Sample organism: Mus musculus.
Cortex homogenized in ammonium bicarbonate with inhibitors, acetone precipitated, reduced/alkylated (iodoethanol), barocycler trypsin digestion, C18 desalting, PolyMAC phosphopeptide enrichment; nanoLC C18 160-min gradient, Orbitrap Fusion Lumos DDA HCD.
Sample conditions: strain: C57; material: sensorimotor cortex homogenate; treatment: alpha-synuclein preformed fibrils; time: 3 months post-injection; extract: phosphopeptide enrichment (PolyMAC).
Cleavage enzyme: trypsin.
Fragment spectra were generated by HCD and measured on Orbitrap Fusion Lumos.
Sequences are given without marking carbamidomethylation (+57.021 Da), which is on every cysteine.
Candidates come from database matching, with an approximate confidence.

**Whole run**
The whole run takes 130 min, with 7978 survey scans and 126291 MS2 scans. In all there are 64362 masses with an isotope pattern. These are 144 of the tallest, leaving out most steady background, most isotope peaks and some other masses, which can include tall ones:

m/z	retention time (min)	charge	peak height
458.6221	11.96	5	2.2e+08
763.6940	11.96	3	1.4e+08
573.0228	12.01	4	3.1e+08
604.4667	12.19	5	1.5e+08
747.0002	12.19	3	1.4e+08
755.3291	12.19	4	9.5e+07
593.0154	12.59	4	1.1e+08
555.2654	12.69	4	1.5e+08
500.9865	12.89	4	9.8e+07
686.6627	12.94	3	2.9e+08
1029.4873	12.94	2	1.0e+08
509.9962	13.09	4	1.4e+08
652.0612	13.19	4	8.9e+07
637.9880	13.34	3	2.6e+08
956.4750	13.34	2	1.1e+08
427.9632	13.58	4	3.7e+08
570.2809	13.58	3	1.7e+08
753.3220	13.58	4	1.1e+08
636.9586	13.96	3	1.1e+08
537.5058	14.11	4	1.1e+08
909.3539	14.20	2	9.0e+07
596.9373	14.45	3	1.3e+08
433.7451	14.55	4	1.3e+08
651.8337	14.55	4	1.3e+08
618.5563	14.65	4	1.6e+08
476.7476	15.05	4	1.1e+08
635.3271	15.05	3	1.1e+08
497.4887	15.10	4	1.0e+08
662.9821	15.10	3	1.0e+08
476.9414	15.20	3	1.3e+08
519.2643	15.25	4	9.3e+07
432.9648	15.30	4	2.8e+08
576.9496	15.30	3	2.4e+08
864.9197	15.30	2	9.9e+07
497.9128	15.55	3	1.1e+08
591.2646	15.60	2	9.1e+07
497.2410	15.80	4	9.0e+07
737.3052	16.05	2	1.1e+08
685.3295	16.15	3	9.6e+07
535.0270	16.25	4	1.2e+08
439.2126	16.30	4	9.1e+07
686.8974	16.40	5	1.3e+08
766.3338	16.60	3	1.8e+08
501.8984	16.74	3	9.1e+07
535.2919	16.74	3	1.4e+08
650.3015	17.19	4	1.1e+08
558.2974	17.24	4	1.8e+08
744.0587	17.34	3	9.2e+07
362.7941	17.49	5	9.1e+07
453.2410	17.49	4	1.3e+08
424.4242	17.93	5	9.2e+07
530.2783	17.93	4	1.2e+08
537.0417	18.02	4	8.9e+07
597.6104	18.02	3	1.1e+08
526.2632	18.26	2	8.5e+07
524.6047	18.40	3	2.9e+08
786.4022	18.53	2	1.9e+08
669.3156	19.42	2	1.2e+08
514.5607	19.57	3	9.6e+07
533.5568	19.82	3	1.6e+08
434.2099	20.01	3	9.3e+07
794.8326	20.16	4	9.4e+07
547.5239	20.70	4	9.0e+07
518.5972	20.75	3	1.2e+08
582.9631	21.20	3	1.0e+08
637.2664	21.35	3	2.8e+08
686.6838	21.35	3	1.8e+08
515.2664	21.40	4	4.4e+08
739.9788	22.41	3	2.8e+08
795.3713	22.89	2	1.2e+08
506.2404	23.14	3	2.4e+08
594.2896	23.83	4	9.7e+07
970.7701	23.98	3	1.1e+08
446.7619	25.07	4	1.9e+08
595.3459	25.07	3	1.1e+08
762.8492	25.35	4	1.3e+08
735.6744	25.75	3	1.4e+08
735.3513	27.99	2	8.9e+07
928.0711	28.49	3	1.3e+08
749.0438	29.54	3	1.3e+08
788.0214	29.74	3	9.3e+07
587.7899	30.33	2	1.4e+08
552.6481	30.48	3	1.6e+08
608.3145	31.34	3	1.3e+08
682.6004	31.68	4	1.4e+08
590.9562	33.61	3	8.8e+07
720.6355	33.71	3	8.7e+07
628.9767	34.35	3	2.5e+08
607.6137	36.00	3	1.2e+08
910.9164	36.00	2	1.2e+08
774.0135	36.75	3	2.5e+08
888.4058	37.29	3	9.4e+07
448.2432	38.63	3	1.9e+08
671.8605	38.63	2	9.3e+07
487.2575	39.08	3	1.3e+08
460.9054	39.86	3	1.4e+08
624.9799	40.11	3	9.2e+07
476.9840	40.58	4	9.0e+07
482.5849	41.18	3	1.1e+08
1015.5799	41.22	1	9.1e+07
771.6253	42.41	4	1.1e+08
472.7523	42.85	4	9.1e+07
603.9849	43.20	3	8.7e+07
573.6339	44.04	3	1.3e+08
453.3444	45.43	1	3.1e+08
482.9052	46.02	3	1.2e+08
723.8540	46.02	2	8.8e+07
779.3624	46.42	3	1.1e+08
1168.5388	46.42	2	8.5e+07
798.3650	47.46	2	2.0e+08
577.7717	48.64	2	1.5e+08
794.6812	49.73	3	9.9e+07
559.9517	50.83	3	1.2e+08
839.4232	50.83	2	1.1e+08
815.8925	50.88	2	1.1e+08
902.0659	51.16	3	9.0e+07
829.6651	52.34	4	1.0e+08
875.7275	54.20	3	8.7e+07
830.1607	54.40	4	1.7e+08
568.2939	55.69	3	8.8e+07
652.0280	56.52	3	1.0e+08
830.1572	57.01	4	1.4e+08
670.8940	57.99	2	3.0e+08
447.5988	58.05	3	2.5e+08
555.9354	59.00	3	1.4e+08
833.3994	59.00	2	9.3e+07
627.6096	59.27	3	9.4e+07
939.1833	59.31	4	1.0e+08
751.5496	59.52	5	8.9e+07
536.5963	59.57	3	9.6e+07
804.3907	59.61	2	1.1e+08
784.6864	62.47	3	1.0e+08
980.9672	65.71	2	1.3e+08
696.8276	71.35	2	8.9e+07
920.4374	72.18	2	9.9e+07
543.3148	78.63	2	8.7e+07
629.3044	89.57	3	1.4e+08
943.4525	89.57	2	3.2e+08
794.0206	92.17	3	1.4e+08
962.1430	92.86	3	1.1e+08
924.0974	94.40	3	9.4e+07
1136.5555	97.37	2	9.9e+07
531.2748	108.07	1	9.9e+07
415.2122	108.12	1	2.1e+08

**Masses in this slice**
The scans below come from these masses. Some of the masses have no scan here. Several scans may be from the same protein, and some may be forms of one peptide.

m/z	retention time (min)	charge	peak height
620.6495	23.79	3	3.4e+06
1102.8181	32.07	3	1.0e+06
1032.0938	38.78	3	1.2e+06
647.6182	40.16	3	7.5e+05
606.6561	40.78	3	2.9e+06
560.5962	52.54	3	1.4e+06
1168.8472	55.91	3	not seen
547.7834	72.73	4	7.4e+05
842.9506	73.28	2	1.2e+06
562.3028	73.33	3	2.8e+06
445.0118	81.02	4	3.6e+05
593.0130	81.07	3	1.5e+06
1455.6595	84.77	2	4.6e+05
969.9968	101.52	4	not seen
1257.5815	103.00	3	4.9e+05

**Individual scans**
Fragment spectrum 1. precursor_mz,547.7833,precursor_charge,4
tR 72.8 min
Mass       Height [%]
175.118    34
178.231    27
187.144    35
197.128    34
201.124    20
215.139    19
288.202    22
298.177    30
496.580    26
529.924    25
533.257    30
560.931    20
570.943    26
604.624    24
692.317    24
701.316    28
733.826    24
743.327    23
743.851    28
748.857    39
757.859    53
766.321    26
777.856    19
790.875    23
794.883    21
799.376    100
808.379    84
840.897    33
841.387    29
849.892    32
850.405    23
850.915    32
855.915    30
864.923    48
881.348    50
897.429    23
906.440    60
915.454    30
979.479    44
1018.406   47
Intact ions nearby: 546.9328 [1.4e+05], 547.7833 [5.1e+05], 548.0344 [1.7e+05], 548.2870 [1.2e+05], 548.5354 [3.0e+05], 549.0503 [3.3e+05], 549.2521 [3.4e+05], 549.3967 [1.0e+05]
Candidates: {"TMDRFDDHKGPTITLTQIV": "confident, 99%"}
Identified fragments:
- b6, 766.32
- b7, 881.35
- b8, 1018.41
- b12(2+), 701.32
- b13(2+), 757.86
- b14(2+), 808.38
- b15(2+), 864.92
- b16(2+), 915.45
- b17(2+), 979.48
- b12-18(2+), 692.32
- b13-18(2+), 748.86
- b14-18(2+), 799.38
- b15-18(2+), 855.92
- b16-18(2+), 906.44
- TI-28 internal, 187.14
- TI-18 internal, 197.13
- TI internal, 215.14

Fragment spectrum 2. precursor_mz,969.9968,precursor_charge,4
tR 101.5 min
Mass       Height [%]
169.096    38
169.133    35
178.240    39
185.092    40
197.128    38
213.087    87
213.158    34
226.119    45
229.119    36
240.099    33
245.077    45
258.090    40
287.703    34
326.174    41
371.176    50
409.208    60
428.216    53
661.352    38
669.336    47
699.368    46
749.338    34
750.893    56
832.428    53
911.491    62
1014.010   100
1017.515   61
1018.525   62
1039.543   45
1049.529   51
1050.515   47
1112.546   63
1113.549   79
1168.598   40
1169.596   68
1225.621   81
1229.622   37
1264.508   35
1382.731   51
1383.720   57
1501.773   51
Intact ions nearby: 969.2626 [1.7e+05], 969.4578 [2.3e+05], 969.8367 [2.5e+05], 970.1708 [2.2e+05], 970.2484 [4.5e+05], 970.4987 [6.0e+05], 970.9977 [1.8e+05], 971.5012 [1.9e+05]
Candidates: {"VAEQVGIDKGDIPDLTQAPSSLMETLEQHLNTLEGK": "fairly confident, 90%"}
Identified fragments:
- y6, 661.35
- y8, 911.49
- y9, 1039.54
- y10, 1168.60
- y12, 1382.73
- y18(2+), 1014.01
- y19(2+), 1049.53
- y20(2+), 1113.55
- b4, 428.22
- b11, 1112.55
- b12, 1225.62
- DIP internal, 326.17

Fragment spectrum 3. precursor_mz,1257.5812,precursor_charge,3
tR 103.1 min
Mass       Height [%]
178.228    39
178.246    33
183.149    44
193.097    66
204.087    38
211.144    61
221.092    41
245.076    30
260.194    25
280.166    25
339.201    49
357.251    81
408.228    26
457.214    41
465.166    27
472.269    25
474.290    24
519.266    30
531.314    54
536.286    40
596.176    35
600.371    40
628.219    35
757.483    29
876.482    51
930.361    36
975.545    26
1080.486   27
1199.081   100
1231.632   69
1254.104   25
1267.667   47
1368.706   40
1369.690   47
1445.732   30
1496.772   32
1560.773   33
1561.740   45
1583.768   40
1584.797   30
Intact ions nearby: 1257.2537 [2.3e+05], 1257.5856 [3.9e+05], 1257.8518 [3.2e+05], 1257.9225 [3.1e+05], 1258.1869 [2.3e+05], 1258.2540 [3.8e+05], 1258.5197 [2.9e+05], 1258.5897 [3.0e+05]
Candidates: {"GYEDYLQS[+79.9663]PLQPLMDN[+0.9840]LESQTYEVFEKDPIK": "leaning, 75%", "GYEDYLQS[+79.9663]PLQPLMDNLESQTYEVFEKDPIK with an M+1 precursor": "doubtful, 10%"}
Either deamidation, or the instrument picked a heavier isotope.
Identified fragments, assuming the first:
- y2, 260.19
- y3, 357.25
- y4, 472.27
- y5, 600.37
- y7, 876.48
- y8, 975.55
- y10, 1267.67
- y11, 1368.71
- y12, 1496.77
- y13, 1583.77
- y20(2+), 1199.08
- b2, 221.09
- b4, 465.17
- b5, 628.22
- y21-18(2+), 1254.10
- a2, 193.10
- PL-28 internal, 183.15
- PL internal, 211.14
- ED internal, 245.08
- PLQ internal, 339.20
- PLMD internal, 457.21

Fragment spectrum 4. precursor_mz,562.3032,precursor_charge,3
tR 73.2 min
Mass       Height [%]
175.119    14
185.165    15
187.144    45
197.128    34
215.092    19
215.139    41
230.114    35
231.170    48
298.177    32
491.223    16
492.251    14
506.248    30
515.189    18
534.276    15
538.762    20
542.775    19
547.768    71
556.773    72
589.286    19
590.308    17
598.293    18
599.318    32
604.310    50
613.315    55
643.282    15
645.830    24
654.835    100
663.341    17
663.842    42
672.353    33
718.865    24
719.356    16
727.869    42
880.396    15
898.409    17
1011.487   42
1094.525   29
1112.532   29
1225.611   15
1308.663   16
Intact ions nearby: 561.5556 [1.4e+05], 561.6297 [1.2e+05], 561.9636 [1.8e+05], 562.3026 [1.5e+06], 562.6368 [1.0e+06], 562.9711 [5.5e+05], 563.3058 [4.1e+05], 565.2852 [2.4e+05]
Relative to scan 1, the neutral mass is about 503.22 Da lighter. Shifted by that mass, divided by the ion's charge: that scan's b8 to 515.19 (b4 here), b13(2+) to 506.25 (b9(2+) here), b14(2+) to 556.77 (b10(2+) here), b15(2+) to 613.32 (b11(2+) here), b16(2+) to 663.84 (b12(2+) here).
Candidates: {"FDDHKGPTITLTQIV": "confident, 99%"}
Identified fragments:
- y2, 231.17
- b4, 515.19
- b5, 643.28
- b8, 898.41
- b9, 1011.49
- b9(2+), 506.25
- b10, 1112.53
- b10(2+), 556.77
- b11, 1225.61
- b11(2+), 613.32
- b12(2+), 663.84
- b13(2+), 727.87
- b8-18, 880.40
- b10-18, 1094.53
- b10-18(2+), 547.77
- b11-18(2+), 604.31
- b12-18, 1308.66
- b12-18(2+), 654.84
- b13-18(2+), 718.87
- b13-17(2+), 719.36
- TI-28 internal, 187.14
- TI-18 internal, 197.13
- TI internal, 215.14
- TQ internal, 230.11

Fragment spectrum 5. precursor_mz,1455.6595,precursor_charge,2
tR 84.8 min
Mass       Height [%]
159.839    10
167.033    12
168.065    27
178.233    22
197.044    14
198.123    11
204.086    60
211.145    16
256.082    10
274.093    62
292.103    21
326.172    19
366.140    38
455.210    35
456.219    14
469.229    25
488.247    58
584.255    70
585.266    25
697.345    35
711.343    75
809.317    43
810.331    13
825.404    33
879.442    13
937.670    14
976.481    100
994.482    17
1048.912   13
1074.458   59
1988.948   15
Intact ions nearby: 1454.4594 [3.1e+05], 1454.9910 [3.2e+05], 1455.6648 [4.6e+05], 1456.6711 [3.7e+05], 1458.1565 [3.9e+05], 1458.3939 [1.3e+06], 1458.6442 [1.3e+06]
Candidates: {"DPLEEIQPLNDLDESQPPAPGS[+79.9663]PESR": "fairly confident, 90%"}
Identified fragments:
- y4, 488.25
- y7, 809.32
- y10, 1074.46
- b3, 326.17
- b4, 455.21
- b5, 584.26
- b6, 697.35
- b7, 825.40
- y7-98, 711.34
- y9-98, 879.44
- y10-98, 976.48
- y19-98(2+), 994.48
- PL internal, 211.15
- PLEE internal, 469.23

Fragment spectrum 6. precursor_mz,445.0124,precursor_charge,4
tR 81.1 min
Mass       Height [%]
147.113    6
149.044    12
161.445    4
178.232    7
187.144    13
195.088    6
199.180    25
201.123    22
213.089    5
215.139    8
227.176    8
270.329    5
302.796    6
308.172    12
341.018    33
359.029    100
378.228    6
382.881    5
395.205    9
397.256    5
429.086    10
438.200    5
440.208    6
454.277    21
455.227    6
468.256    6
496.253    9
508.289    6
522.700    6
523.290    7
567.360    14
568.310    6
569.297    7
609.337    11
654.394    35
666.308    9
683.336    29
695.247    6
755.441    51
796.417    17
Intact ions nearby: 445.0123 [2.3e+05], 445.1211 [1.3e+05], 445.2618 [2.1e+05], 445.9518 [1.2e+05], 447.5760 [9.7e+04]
Candidates: {"DLKPDNLLITSLGHIK": "confident, 99%"}
Identified fragments:
- y1, 147.11
- y3, 397.26
- y4, 454.28
- y5, 567.36
- y6, 654.39
- y7, 755.44
- y7(2+), 378.23
- b5, 569.30
- b6, 683.34
- b7, 796.42
- b6-17, 666.31
- a2, 201.12
- LGH internal, 308.17
- SLGH internal, 395.21
- KPDN internal, 455.23

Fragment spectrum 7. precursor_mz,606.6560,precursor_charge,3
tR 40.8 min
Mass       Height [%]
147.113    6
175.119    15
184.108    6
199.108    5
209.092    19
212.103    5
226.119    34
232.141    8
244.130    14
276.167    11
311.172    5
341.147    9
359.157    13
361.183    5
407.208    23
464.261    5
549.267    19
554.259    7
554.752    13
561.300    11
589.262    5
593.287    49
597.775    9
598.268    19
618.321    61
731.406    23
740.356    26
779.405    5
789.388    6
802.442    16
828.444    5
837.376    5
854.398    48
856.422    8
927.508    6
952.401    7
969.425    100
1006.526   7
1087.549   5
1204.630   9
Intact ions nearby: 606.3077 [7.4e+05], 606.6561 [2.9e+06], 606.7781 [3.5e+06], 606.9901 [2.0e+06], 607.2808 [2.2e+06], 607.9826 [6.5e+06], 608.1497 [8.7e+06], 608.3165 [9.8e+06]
Candidates: {"DKQNKPTGFALGSIEGR": "confident, 99%"}
Identified fragments:
- y1, 175.12
- y2, 232.14
- y3, 361.18
- y5, 561.30
- y6, 618.32
- y7, 731.41
- y8, 802.44
- y10, 1006.53
- y12, 1204.63
- b2, 244.13
- b10, 1087.55
- y15-17(2+), 779.41
- b2-18, 226.12
Probable second peptide in the scan: DKDNFWMTR (2+, m/z 606.78): y2 276.17, b3 359.16, y3 407.21, y4 593.29, y5 740.36, y6 854.40, y7 969.43

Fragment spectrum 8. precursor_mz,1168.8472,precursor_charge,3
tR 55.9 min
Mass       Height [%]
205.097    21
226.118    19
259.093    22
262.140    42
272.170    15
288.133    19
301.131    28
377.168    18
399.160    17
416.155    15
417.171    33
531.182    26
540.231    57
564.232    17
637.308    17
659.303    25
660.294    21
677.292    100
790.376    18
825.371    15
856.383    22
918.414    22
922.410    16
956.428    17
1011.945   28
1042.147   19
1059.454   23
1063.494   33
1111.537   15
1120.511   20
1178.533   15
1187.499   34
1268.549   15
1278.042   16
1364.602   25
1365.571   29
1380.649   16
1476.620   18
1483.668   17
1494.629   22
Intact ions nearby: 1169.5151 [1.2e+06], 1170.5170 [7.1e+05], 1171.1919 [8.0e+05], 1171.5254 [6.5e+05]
Candidates: {"FGTEELFKDEATDGGGDNKEGEDSSVIHYDDK": "fairly confident, 90%"}
Identified fragments:
- y2, 262.14
- y3, 377.17
- y4, 540.23
- y5, 677.29
- y6, 790.38
- y9, 1063.49
- y10, 1178.53
- y12, 1364.60
- b2, 205.10
- b5, 564.23
- b13, 1483.67
- y13-17, 1476.62
- b3-18, 288.13
- b4-18, 417.17
- b6-18, 659.30
- EE internal, 259.09
- HY internal, 301.13
- HYD internal, 416.16
- HYDD internal, 531.18

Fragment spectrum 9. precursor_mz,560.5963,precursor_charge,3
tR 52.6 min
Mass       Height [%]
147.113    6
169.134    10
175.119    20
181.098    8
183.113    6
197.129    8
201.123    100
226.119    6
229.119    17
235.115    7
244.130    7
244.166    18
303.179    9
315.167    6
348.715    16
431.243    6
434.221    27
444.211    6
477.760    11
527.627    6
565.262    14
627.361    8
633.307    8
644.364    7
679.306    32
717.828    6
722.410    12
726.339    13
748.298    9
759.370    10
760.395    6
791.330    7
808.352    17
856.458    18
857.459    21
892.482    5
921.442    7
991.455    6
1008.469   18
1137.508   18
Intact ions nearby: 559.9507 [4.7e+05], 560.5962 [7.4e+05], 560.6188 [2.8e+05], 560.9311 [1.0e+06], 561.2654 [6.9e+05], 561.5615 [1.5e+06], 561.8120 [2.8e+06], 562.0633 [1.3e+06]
Candidates: {"DLADKESLENMMQR": "confident, 99%"}
Identified fragments:
- y1, 175.12
- y2, 303.18
- y3, 434.22
- y4, 565.26
- y5, 679.31
- y6, 808.35
- y7, 921.44
- y8, 1008.47
- y9, 1137.51
- y10(2+), 633.31
- y12(2+), 726.34
- b2, 229.12
- y6-17, 791.33
- y12-17(2+), 717.83
- a2, 201.12
- DK internal, 244.13
- ADK internal, 315.17
- ADKE internal, 444.21

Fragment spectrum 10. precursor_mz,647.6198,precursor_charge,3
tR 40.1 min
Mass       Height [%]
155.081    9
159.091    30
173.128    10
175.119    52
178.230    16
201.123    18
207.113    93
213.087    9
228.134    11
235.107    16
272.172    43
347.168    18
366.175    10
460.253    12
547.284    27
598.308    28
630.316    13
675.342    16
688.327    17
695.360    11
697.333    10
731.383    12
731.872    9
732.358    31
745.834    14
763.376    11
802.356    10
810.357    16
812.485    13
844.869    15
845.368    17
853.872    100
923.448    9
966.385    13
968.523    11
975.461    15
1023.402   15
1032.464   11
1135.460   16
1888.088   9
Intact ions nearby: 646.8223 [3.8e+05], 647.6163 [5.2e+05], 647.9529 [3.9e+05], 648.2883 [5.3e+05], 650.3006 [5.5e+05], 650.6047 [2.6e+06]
Candidates: {"SFSEDREDGWGQSLGDR": "confident, 99%"}
Identified fragments:
- y1, 175.12
- y3, 347.17
- y4, 460.25
- y5, 547.28
- y6, 675.34
- y7, 732.36
- y9, 975.46
- y12(2+), 688.33
- y13(2+), 745.83
- y14(2+), 810.36
- y15(2+), 853.87
- b2, 235.11
- b8, 966.39
- b9, 1023.40
- y15-18(2+), 844.87
- a2, 207.11
- SL-28 internal, 173.13
- SL internal, 201.12
- W immonium, 159.09
- y15-18(2+)+i, 845.37

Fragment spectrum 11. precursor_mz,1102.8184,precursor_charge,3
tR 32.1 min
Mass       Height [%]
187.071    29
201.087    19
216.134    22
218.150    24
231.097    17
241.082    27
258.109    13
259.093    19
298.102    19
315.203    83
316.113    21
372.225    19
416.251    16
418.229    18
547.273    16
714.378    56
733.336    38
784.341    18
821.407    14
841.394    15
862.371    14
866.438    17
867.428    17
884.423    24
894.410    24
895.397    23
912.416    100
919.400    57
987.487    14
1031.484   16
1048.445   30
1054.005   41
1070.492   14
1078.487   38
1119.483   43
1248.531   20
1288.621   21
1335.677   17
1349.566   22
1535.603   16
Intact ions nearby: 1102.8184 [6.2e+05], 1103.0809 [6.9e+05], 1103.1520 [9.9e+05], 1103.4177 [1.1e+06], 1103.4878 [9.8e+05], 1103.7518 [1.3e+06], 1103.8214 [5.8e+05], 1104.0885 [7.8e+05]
Candidates: {"KPGNNEGSGAPS[+79.9663]PLSKSSPATTVT[+79.9663]S[+79.9663]PNSTPAK": "doubtful, 25%", "KPGNNEGSGAPS[+79.9663]PLS[+79.9663]KSSPATTVTS[+79.9663]PNSTPAK": "doubtful, 15%", "KPGNNEGSGAPS[+79.9663]PLSKSS[+79.9663]PATTVT[+79.9663]SPNSTPAK": "doubtful, 15%", "KPGNNEGSGAPS[+79.9663]PLSKSSPATT[+79.9663]VT[+79.9663]SPNSTPAK": "doubtful, 5%"}
Same sequence; the site is what is uncertain.
Identified fragments, assuming the first:
- y2, 218.15
- y3, 315.20
- y4, 416.25
- y7, 714.38
- b10, 912.42
- b10-18, 894.41
- b10-17, 895.40
- b12-98, 1078.49
- b14-98, 1288.62
- a10, 884.42

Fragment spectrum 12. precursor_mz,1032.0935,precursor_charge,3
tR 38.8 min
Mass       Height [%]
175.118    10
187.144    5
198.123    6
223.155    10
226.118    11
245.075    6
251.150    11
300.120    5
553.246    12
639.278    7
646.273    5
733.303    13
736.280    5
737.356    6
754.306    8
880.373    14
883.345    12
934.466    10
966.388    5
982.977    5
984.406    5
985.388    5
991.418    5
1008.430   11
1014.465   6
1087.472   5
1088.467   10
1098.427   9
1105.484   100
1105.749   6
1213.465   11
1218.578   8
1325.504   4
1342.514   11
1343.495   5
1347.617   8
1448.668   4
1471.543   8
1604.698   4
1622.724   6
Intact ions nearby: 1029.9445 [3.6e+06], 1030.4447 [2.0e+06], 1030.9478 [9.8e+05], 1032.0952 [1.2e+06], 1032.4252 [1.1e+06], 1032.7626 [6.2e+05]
Candidates: {"HLGSEDDETNDEESSTEIPQFSSCSHR with an M+1 precursor": "confident, 99%"}
Identified fragments:
- y1, 175.12
- y5, 646.27
- y6, 733.30
- y7, 880.37
- y8, 1008.43
- y9, 1105.48
- y9(2+), 553.25
- y10, 1218.58
- y11, 1347.62
- y12, 1448.67
- y14, 1622.72
- b2, 251.15
- b6, 639.28
- b7, 754.31
- b8, 883.35
- b9, 984.41
- b10, 1098.43
- b11, 1213.47
- b12, 1342.51
- b13, 1471.54
- b13(2+), 736.28
- y8-17, 991.42
- y9-18, 1087.47
- y9-17, 1088.47
- y14-18, 1604.70
- b9-18, 966.39
- a2, 223.16
- PQ-28 internal, 198.12
- PQ internal, 226.12
- ED internal, 245.08

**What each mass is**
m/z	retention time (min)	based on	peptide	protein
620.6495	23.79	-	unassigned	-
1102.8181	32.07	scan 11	KPGNNEGSGAPS[+79.9663]PLSKSSPATTVT[+79.9663]S[+79.9663]PNSTPAK (only a guess)	Snap91, if the peptide is right
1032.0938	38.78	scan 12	HLGSEDDETNDEESSTEIPQFSSCSHR with an M+1 precursor	Mast3
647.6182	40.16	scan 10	SFSEDREDGWGQSLGDR	Mast3
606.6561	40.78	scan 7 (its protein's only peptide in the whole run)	DKQNKPTGFALGSIEGR	Rae1 (rests on one peptide)
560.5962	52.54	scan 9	DLADKESLENMMQR	Cit
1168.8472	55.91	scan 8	FGTEELFKDEATDGGGDNKEGEDSSVIHYDDK	Chd4
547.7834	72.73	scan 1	TMDRFDDHKGPTITLTQIV	Atp6ap1
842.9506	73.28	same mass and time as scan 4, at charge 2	FDDHKGPTITLTQIV	Atp6ap1
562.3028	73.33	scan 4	FDDHKGPTITLTQIV	Atp6ap1
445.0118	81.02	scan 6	DLKPDNLLITSLGHIK	Mast3
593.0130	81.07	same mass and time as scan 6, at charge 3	DLKPDNLLITSLGHIK	Mast3
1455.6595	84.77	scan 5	DPLEEIQPLNDLDESQPPAPGS[+79.9663]PESR	Mast3
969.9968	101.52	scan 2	VAEQVGIDKGDIPDLTQAPSSLMETLEQHLNTLEGK	Snap91
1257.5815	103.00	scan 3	GYEDYLQS[+79.9663]PLQPLMDN[+0.9840]LESQTYEVFEKDPIK (uncertain)	Prmt5

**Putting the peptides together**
- Scans 1 and 4: 2 peptides of V-type proton ATPase subunit S1 (Atp6ap1, Q9R1Q9). These scans cover residues 445-463 of its 463 residues.
- Scans 5, 6, 10 and 12: 4 peptides of Microtubule-associated serine/threonine-protein kinase 3 (Mast3, Q3U214). These scans cover residues 349-374, 512-527, 699-725 and 748-764 of its 1321 residues.